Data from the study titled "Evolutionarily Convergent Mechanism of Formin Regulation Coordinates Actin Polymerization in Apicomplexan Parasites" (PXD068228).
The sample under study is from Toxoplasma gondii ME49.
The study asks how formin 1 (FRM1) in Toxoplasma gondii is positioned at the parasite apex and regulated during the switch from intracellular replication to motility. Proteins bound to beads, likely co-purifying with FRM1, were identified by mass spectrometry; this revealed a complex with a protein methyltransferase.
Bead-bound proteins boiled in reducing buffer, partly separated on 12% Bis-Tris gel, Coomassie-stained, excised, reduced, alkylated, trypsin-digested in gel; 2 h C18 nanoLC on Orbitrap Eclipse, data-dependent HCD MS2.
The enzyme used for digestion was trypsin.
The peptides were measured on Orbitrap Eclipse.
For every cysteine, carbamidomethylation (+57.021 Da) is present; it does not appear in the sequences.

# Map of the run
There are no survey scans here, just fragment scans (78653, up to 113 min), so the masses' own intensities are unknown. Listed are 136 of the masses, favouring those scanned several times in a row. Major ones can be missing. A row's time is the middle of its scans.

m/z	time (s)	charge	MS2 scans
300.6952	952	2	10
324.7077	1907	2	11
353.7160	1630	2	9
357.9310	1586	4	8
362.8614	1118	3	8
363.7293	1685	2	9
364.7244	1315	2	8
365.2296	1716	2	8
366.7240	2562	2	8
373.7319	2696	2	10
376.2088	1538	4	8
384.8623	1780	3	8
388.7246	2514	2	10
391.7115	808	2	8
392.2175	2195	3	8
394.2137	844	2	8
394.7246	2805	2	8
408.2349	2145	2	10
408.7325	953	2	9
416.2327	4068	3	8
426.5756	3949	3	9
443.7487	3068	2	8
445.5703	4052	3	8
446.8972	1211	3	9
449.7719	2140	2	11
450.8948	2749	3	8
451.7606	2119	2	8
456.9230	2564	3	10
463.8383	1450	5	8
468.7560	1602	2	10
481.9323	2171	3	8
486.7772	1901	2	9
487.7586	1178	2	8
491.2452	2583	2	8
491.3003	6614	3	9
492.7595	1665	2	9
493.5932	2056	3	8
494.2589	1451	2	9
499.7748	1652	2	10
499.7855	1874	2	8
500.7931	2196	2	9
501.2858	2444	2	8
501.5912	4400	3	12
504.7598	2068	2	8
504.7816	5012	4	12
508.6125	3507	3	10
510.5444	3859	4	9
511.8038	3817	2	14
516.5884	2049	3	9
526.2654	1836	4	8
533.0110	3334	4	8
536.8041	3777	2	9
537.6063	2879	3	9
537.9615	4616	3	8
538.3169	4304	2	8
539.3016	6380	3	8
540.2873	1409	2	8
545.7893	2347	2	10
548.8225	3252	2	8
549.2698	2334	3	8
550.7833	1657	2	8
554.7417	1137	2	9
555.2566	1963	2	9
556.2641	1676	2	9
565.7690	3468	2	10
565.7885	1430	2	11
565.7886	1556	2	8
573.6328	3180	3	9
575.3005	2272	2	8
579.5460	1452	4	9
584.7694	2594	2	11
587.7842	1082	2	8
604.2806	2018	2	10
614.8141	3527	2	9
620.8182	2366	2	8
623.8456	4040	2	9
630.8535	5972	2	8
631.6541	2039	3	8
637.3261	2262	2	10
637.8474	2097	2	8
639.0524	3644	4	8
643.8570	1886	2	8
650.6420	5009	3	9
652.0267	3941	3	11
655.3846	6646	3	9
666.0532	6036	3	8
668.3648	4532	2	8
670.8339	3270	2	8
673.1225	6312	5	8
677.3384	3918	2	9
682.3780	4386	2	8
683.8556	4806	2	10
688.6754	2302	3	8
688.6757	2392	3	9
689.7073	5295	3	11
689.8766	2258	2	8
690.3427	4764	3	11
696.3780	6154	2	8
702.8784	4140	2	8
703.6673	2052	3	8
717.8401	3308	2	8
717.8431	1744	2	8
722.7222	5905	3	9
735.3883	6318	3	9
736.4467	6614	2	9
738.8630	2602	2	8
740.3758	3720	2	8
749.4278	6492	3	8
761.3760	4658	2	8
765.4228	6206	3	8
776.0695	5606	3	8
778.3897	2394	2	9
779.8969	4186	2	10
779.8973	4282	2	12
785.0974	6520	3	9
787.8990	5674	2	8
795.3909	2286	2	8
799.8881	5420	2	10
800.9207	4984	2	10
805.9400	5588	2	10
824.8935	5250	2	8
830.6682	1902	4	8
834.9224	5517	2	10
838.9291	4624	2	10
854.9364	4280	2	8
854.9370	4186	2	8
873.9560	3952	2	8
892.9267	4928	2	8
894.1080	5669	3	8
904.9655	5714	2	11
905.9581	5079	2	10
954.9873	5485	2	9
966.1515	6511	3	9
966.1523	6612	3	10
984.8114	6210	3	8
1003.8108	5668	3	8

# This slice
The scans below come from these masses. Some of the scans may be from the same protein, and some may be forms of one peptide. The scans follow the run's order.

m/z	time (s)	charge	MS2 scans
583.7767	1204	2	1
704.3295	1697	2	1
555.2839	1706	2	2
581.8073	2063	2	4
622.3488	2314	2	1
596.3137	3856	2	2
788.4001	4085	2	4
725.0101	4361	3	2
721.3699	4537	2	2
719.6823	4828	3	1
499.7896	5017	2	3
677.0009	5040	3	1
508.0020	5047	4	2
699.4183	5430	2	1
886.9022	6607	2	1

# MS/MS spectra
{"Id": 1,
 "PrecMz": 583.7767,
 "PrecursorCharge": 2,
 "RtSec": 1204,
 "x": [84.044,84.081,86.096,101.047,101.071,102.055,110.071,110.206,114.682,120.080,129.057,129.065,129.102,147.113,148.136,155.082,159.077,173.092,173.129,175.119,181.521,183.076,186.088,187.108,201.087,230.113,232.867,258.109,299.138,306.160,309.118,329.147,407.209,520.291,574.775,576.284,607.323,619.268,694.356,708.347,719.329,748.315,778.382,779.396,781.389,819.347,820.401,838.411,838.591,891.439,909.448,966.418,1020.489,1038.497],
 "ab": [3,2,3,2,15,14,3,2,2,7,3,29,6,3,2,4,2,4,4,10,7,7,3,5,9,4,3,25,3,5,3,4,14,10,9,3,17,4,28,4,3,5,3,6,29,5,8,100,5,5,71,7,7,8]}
Shortlist:
#1 GAEAGSSSITMR [99%]
Peak assignments:
84.044 → immonium E-H2O
86.096 → immonium L/I
101.071 → a2
102.055 → immonium E
129.065 → b2
173.092 → AE-CO internal
175.119 → y1
183.076 → AE-H2O internal
201.087 → AE internal
230.113 → a3
258.109 → b3
306.160 → y2
329.147 → b4
407.209 → y3
520.291 → y4
574.775 → parent-H2O²⁺
607.323 → y5
694.356 → y6
781.389 → y7
820.401 → y8-H2O
838.411 → y8
891.439 → y9-H2O
909.448 → y9
1020.489 → y10-H2O
1038.497 → y10

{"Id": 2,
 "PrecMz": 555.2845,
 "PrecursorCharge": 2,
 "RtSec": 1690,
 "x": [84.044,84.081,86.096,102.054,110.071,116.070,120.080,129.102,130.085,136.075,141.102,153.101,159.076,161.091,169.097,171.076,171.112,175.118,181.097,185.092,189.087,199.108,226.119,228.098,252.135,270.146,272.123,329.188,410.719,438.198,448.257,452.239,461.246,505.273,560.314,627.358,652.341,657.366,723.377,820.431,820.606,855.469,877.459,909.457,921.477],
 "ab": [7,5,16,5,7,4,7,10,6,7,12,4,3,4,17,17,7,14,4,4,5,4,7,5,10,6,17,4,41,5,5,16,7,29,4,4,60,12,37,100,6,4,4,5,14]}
Shortlist:
#1 STTPAFGSSVR [99%]
Peak assignments:
120.080 → immonium F
141.102 → PA-CO internal
161.091 → a2
169.097 → PA internal
171.076 → b2-H2O
171.112 → TP-CO internal
175.118 → y1
181.097 → TP-H2O internal
189.087 → b2
199.108 → TP internal
252.135 → TPA-H2O internal
270.146 → TPA internal
272.123 → b3-H2O
410.719 → y8²⁺
452.239 → y9-H2O²⁺
461.246 → y9²⁺
505.273 → y5
652.341 → y6
723.377 → y7
820.431 → y8
921.477 → y9

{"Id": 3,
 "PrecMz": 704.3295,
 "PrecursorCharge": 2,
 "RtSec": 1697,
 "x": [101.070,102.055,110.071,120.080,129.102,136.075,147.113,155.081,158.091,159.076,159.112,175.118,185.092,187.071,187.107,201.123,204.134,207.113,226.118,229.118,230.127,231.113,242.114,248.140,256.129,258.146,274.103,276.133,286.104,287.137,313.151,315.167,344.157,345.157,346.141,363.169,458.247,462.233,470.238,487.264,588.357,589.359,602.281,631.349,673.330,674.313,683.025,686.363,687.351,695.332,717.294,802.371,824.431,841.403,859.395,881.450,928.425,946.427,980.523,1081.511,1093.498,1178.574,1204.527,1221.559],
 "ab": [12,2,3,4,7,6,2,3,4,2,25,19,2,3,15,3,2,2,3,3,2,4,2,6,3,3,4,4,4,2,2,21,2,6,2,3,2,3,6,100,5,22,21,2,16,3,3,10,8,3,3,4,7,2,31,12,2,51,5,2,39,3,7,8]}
Shortlist:
#1 SVQFSGEADPQSR [99%]
Peak assignments:
101.070 → immonium Q
102.055 → immonium E
120.080 → immonium F
158.091 → y1-NH3
159.076 → GE-CO internal
159.112 → a2
175.118 → y1
187.071 → GE internal
187.107 → b2
226.118 → PQ internal
248.140 → QF-CO internal
274.103 → SGE internal
276.133 → QF internal
313.151 → PQS internal
315.167 → b3
345.157 → QFS-H2O internal
363.169 → QFS internal
462.233 → b4
470.238 → y4-NH3
487.264 → y4
602.281 → y5
673.330 → y6
695.332 → parent-H2O²⁺
802.371 → y7
859.395 → y8
928.425 → y9-H2O
946.427 → y9
1093.498 → y10
1204.527 → y11-NH3
1221.559 → y11

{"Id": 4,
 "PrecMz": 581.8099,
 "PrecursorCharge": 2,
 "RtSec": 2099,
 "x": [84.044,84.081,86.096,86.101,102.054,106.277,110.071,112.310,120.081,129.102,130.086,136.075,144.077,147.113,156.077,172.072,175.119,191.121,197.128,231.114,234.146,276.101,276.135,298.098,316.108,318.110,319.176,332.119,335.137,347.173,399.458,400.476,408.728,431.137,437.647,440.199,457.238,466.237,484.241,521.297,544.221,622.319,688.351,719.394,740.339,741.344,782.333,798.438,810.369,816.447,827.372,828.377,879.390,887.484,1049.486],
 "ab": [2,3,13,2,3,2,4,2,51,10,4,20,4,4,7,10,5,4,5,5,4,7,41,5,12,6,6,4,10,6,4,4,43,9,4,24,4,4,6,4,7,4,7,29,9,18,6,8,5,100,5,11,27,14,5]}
Shortlist:
#1 GAFAPPTSTVSK [99%]
Peak assignments:
84.081 → immonium K-NH3
120.081 → immonium F
129.102 → y1-H2O
130.086 → y1-NH3
147.113 → y1
234.146 → y2
276.135 → b3
319.176 → a4
347.173 → b4
408.728 → y8²⁺
484.241 → PPTST internal
521.297 → y5
719.394 → y7
798.438 → y8-H2O
816.447 → y8
887.484 → y9

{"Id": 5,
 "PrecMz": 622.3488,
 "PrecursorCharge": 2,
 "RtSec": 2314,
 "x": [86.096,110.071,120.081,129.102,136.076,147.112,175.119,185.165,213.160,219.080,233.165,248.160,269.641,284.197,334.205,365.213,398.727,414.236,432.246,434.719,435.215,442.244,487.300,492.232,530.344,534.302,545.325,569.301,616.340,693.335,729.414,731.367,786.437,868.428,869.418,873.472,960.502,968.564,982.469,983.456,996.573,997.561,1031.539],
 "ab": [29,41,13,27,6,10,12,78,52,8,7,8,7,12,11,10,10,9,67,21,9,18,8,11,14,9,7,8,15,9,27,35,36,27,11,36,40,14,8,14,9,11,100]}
Shortlist:
#1 LVASSGPSLPSTK [99%]
Peak assignments:
86.096 → immonium L/I
129.102 → y1-H2O
147.112 → y1
185.165 → a2
213.160 → b2
248.160 → y2
284.197 → b3
365.213 → y7²⁺
414.236 → y4-H2O
432.246 → y4
545.325 → y5
729.414 → y7
786.437 → y8
873.472 → y9
960.502 → y10
1031.539 → y11

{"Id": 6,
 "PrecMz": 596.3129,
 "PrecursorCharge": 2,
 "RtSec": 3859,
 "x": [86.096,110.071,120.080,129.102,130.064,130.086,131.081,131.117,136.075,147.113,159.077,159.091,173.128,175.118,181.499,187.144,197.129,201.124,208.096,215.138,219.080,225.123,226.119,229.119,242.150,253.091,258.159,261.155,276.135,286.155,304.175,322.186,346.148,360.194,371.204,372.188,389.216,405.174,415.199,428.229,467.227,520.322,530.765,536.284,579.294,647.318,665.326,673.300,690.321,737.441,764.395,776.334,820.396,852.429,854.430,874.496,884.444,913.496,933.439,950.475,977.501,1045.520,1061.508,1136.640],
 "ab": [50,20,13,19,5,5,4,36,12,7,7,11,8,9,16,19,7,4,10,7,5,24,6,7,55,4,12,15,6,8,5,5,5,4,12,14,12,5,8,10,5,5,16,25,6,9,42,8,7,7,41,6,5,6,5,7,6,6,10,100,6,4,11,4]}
Shortlist:
#1 LQWVEFQNK [99%]
Peak assignments:
86.096 → immonium L/I
120.080 → immonium F
129.102 → y1-H2O
130.086 → y1-NH3
147.113 → y1
159.091 → immonium W
201.124 → VE-CO internal
225.123 → b2-NH3
229.119 → VE internal
242.150 → b2
258.159 → WV-CO internal
261.155 → y2
276.135 → FQ internal
286.155 → WV internal
371.204 → y3-H2O
372.188 → y3-NH3
389.216 → y3
415.199 → WVE internal
428.229 → b3
467.227 → y7-NH3²⁺
530.765 → y8-H2O²⁺
536.284 → y4
647.318 → y5-H2O
665.326 → y5
764.395 → y6
933.439 → y7-NH3
950.475 → y7
1045.520 → b8
1061.508 → y8-NH3

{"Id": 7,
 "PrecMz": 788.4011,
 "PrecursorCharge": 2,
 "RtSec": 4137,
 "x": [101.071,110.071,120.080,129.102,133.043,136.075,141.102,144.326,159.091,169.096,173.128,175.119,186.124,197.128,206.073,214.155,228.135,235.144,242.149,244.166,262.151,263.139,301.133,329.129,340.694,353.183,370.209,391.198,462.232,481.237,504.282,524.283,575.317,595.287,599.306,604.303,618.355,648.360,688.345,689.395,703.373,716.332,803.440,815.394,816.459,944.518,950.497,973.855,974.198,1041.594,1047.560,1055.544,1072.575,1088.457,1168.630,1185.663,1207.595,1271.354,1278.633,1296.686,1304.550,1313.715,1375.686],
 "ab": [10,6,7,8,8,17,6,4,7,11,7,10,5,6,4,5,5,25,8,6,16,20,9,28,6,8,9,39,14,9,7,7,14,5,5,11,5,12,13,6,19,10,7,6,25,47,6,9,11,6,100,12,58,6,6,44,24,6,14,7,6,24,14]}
Shortlist:
#1 SLPACPFNAQTLTR [99%]
Peak assignments:
101.071 → immonium Q
120.080 → immonium F
133.043 → immonium C(cam)
173.128 → a2
175.119 → y1
329.129 → PAC internal
524.283 → y9²⁺
595.287 → y10-H2O²⁺
604.303 → y10²⁺
618.355 → y5
688.345 → y12²⁺
689.395 → y6
803.440 → y7
950.497 → y8
1047.560 → y9
1207.595 → y10
1278.633 → y11
1375.686 → y12

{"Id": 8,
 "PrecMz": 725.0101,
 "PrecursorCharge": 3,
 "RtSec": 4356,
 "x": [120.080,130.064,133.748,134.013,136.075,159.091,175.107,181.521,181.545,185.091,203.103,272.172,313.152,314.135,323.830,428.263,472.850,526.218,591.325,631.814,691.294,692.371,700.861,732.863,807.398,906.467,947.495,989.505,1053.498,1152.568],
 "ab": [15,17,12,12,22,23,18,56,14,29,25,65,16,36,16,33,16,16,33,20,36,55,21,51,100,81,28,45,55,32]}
Shortlist:
#1 TTEFTEPSQVM(+15.99)VDTYGVPR [99%]
Peak assignments:
120.080 → immonium F
136.075 → immonium Y
175.107 → a2
185.091 → b2-H2O
203.103 → b2
272.172 → y2
313.152 → PSQ internal
314.135 → b3-H2O
428.263 → y4
591.325 → y5
631.814 → y11-H2O²⁺
691.294 → b6-H2O
692.371 → y6
700.861 → y13-CH4SO²⁺
732.863 → y13²⁺
807.398 → y7
906.467 → y8
989.505 → y9-CH4SO
1053.498 → y9
1152.568 → y10

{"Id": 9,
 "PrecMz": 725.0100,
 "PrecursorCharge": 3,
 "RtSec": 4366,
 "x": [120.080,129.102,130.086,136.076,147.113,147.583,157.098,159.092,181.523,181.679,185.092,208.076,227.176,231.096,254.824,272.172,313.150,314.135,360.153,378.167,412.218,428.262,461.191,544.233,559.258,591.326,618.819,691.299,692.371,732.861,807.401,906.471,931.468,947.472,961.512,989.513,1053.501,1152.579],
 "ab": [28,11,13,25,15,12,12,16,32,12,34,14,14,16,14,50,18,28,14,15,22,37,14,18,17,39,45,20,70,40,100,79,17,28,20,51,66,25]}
The same precursor as scan 8 and at about the same time. Shared peaks include scan 8's y4, y5, y6, y7, y8, y9, y10 and y13²⁺.
Shortlist:
#1 TTEFTEPSQVM(+15.99)VDTYGVPR [99%]
Peak assignments:
120.080 → immonium F
129.102 → GV-CO internal
136.076 → immonium Y
157.098 → GV internal
185.092 → b2-H2O
231.096 → TE internal
272.172 → y2
313.150 → PSQ internal
314.135 → b3-H2O
360.153 → TEF-H2O internal
378.167 → TEF internal
412.218 → PSQV internal
428.262 → y4
559.258 → PSQVM(+15.99) internal
591.326 → y5
691.299 → b6-H2O
692.371 → y6
732.861 → y13²⁺
807.401 → y7
906.471 → y8
1053.501 → y9
1152.579 → y10

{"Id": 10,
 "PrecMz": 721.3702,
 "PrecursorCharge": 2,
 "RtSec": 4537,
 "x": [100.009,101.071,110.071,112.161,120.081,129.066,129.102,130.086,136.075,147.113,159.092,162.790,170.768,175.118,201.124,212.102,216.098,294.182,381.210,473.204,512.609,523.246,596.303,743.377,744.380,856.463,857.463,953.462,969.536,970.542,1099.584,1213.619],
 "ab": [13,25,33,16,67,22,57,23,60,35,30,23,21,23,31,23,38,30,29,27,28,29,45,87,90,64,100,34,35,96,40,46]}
Shortlist:
#1 GATNELLFTNSFK [99%]
Peak assignments:
101.071 → a2
120.081 → immonium F
129.066 → b2
129.102 → y1-H2O
130.086 → y1-NH3
147.113 → y1
212.102 → b3-H2O
294.182 → y2
381.210 → y3
473.204 → b5
596.303 → y5
743.377 → y6
856.463 → y7
969.536 → y8

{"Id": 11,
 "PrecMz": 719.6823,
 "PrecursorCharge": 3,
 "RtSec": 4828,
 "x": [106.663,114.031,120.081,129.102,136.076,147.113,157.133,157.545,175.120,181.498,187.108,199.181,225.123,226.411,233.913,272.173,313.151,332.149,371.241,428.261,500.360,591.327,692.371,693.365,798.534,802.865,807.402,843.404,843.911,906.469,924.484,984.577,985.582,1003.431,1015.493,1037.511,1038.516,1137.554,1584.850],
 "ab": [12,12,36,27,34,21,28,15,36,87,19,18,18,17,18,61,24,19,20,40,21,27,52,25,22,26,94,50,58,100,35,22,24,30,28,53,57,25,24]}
Relative to scan 9, this peptide measures about 15.98 Da lighter. Shared peaks include scan 9's y2, y4, y5, y6, y7 and y8. Shifted by that mass: that scan's y9 to 1037.511.
Shortlist:
#1 TTEFTEPSQVMVDTYGVPR [90%]
Peak assignments:
120.081 → immonium F
136.076 → immonium Y
175.120 → y1
272.173 → y2
313.151 → PSQ internal
332.149 → b3
371.241 → y3
428.261 → y4
591.327 → y5
692.371 → y6
807.402 → y7
906.469 → y8
1003.431 → b9-H2O
1037.511 → y9
1038.516 → y9 13C

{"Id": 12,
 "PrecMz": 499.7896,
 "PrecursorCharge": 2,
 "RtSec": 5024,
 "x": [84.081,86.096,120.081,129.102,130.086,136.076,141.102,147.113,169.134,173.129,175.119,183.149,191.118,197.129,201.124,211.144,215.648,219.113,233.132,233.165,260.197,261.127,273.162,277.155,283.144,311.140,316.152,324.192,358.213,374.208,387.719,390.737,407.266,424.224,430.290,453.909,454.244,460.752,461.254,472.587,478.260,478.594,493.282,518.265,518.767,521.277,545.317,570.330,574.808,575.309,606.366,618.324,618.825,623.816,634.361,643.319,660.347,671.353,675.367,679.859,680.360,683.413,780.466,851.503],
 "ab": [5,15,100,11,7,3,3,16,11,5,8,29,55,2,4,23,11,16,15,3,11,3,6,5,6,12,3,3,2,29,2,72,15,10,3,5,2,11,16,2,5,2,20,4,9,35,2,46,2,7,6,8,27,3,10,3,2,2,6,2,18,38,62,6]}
Shortlist:
#1 FAPLYFIK [99%]
Peak assignments:
84.081 → immonium K-NH3
86.096 → immonium L/I
120.081 → immonium F
129.102 → y1-H2O
130.086 → y1-NH3
136.076 → immonium Y
147.113 → y1
183.149 → PL-CO internal
191.118 → a2
211.144 → PL internal
219.113 → b2
260.197 → y2
277.155 → y4-NH3²⁺
283.144 → YF-CO internal
311.140 → YF internal
374.208 → PLY internal
390.737 → y6²⁺
407.266 → y3
424.224 → LYF internal
521.277 → PLYF internal
570.330 → y4
634.361 → PLYFI internal
683.413 → y5
780.466 → y6
851.503 → y7

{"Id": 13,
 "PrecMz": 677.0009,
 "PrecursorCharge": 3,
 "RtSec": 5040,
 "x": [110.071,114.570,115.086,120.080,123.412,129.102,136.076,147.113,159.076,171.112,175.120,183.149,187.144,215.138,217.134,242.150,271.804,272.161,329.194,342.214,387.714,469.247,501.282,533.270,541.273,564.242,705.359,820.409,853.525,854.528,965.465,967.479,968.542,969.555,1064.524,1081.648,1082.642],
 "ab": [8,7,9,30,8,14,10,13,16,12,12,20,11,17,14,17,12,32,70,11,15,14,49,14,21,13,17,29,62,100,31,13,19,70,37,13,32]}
Shortlist:
#1 KKDGEFPYPFGFDPAWK [90%]
Peak assignments:
120.080 → immonium F
129.102 → b2²⁺
136.076 → immonium Y
147.113 → y1
501.282 → y4
564.242 → PFGFD internal
705.359 → b6
820.409 → y7
965.465 → b8
967.479 → y8
1064.524 → y9

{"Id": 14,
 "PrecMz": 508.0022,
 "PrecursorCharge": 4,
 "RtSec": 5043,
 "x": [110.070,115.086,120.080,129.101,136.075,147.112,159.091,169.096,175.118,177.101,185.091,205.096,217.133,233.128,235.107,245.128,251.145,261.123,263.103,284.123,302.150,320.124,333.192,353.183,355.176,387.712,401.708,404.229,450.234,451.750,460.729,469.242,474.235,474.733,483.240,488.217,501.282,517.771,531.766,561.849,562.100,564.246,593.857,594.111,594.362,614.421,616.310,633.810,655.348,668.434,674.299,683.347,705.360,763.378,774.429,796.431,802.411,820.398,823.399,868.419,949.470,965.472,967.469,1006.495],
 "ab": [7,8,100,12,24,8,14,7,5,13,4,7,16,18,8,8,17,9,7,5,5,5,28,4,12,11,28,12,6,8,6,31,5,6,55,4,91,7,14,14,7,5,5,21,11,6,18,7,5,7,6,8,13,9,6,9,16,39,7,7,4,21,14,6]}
Same neutral mass as scan 13, in a different charge state and at about the same time. Recurring here: that scan's b2²⁺, b6, b8, y1, y4, y7 and y8.
Shortlist:
#1 KKDGEFPYPFGFDPAWK [99%]
Peak assignments:
120.080 → immonium F
129.101 → b2²⁺
136.075 → immonium Y
147.112 → y1
159.091 → immonium W
169.096 → PA internal
177.101 → FG-CO internal
205.096 → FG internal
217.133 → FP-CO internal
233.128 → PY-CO internal
235.107 → FD-CO internal
245.128 → FP internal
251.145 → y4²⁺
261.123 → PY internal
263.103 → FD internal
284.123 → DPA internal
302.150 → PFG internal
320.124 → GFD internal
333.192 → y2
353.183 → b6²⁺
355.176 → PAW internal
401.708 → b7²⁺
404.229 → y3
474.235 → b8-H2O²⁺
483.240 → b8²⁺
501.282 → y4
531.766 → b9²⁺
564.246 → PFGFD internal
616.310 → y5
633.810 → b11²⁺
705.360 → b6
763.378 → y6
802.411 → b7
820.398 → y7
965.472 → b8
967.469 → y8

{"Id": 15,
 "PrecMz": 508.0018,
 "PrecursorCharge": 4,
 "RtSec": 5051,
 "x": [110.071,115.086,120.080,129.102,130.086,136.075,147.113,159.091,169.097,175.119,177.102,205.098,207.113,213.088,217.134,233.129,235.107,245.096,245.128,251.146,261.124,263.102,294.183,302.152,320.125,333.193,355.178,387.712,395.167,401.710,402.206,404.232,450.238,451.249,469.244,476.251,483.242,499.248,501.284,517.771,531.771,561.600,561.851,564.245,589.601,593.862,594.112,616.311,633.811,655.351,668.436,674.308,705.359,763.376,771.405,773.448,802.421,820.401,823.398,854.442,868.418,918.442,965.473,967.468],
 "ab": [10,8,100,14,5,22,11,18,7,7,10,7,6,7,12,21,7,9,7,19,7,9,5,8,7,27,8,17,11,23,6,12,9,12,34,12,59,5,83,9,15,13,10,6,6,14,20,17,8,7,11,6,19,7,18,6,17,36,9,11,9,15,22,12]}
Same precursor as scan 14 and at about the same time. Recurring here: scan 14's y2, y3, y4, y4²⁺, y5, y6, y7 and y8.
Shortlist:
#1 KKDGEFPYPFGFDPAWK [99%]
Peak assignments:
120.080 → immonium F
129.102 → b2²⁺
130.086 → y1-NH3
136.075 → immonium Y
147.113 → y1
159.091 → immonium W
169.097 → PA internal
177.102 → FG-CO internal
205.098 → FG internal
213.088 → DP internal
217.134 → FP-CO internal
233.129 → PY-CO internal
235.107 → FD-CO internal
245.128 → FP internal
251.146 → y4²⁺
261.124 → PY internal
263.102 → FD internal
302.152 → PFG internal
320.125 → GFD internal
333.193 → y2
355.178 → PAW internal
401.710 → b7²⁺
404.232 → y3
483.242 → b8²⁺
501.284 → y4
531.771 → b9²⁺
564.245 → PFGFD internal
616.311 → y5
633.811 → b11²⁺
705.359 → b6
763.376 → y6
802.421 → b7
820.401 → y7
965.473 → b8
967.468 → y8

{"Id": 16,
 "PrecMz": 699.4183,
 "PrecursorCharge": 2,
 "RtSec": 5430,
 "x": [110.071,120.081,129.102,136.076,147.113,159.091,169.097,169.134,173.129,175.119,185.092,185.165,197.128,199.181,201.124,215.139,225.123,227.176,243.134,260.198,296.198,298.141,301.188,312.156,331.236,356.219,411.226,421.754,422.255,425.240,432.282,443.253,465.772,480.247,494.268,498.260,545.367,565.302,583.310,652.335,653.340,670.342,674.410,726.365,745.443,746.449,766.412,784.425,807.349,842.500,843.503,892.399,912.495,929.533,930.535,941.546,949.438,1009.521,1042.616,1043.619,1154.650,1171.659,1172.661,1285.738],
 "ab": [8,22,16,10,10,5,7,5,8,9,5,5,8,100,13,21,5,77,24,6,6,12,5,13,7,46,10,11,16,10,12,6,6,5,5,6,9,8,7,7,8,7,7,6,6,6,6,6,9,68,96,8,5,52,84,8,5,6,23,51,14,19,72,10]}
Shortlist:
#1 LLELSPAELTALK [99%]
Peak assignments:
129.102 → y1-H2O
147.113 → y1
169.097 → PA internal
173.129 → LS-CO internal
185.092 → SP internal
197.128 → LT-H2O internal
199.181 → a2
201.124 → LS internal
215.139 → LT internal
225.123 → LE-H2O internal
227.176 → b2
243.134 → LE internal
260.198 → y2
298.141 → PAE internal
331.236 → y3
356.219 → b3
411.226 → PAEL internal
421.754 → y8²⁺
432.282 → y4
443.253 → LELS internal
545.367 → y5
583.310 → PAELTA internal
674.410 → y6
745.443 → y7
842.500 → y8
929.533 → y9
1042.616 → y10
1171.659 → y11

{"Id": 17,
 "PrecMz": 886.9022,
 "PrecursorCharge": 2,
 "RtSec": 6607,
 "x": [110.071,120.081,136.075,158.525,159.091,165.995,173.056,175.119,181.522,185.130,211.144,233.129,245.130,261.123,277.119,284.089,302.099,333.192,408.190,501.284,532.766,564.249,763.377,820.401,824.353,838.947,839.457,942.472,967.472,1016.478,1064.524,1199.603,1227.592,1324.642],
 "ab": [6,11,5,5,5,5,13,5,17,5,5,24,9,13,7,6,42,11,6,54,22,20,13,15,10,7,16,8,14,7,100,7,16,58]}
Compared with scan 15, the neutral mass is about 256.19 Da lighter. Recurring here: scan 15's y2, y4, y6, y7 and y8.
Shortlist:
#1 DGEFPYPFGFDPAWK [99%]
Peak assignments:
120.081 → immonium F
136.075 → immonium Y
159.091 → immonium W
173.056 → b2
233.129 → PY-CO internal
245.130 → FP internal
261.123 → PY internal
277.119 → EF internal
284.089 → b3-H2O
302.099 → b3
333.192 → y2
501.284 → y4
532.766 → y9²⁺
564.249 → PFGFD internal
763.377 → y6
820.401 → y7
967.472 → y8
1064.524 → y9
1227.592 → y10
1324.642 → y11

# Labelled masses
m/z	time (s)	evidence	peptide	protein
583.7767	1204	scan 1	GAEAGSSSITMR	V-type proton ATPase subunit a (A0A125YQ93)
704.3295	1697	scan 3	SVQFSGEADPQSR	Uncharacterized protein (S8F0H4)
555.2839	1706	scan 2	STTPAFGSSVR	Uncharacterized protein (S8F0H4)
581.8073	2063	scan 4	GAFAPPTSTVSK	Uncharacterized protein (S8F0H4)
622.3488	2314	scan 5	LVASSGPSLPSTK	Uncharacterized protein (S8F0H4)
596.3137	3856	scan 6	LQWVEFQNK	V-type proton ATPase subunit a (A0A125YQ93)
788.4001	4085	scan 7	SLPACPFNAQTLTR	Uncharacterized protein (S8F0H4)
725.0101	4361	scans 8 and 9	TTEFTEPSQVM(+15.99)VDTYGVPR	V-type proton ATPase subunit a (A0A125YQ93)
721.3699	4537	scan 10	GATNELLFTNSFK	V-type proton ATPase subunit a (A0A125YQ93)
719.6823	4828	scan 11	TTEFTEPSQVMVDTYGVPR	V-type proton ATPase subunit a (A0A125YQ93)
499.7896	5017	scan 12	FAPLYFIK	V-type proton ATPase subunit a (A0A125YQ93)
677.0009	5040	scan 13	KKDGEFPYPFGFDPAWK	V-type proton ATPase subunit a (A0A125YQ93)
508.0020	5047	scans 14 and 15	KKDGEFPYPFGFDPAWK	V-type proton ATPase subunit a (A0A125YQ93)
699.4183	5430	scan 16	LLELSPAELTALK	Uncharacterized protein (S8F0H4)
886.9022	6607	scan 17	DGEFPYPFGFDPAWK	V-type proton ATPase subunit a (A0A125YQ93)

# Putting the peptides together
- Scans 1, 6, 8, 9, 10, 11, 12, 13, 14, 15 and 17: 7 peptides of V-type proton ATPase subunit a (TGME49_232830, A0A125YQ93). These scans cover residues 423-441, 537-578, 877-885 and 894-901 of its 909 residues.
- Scans 2, 3, 4, 5, 7 and 16: 6 peptides of Uncharacterized protein (TGME49_224700, S8F0H4). These scans cover residues 525-536, 819-831, 900-912, 1013-1039 and 1499-1509 of its 1678 residues.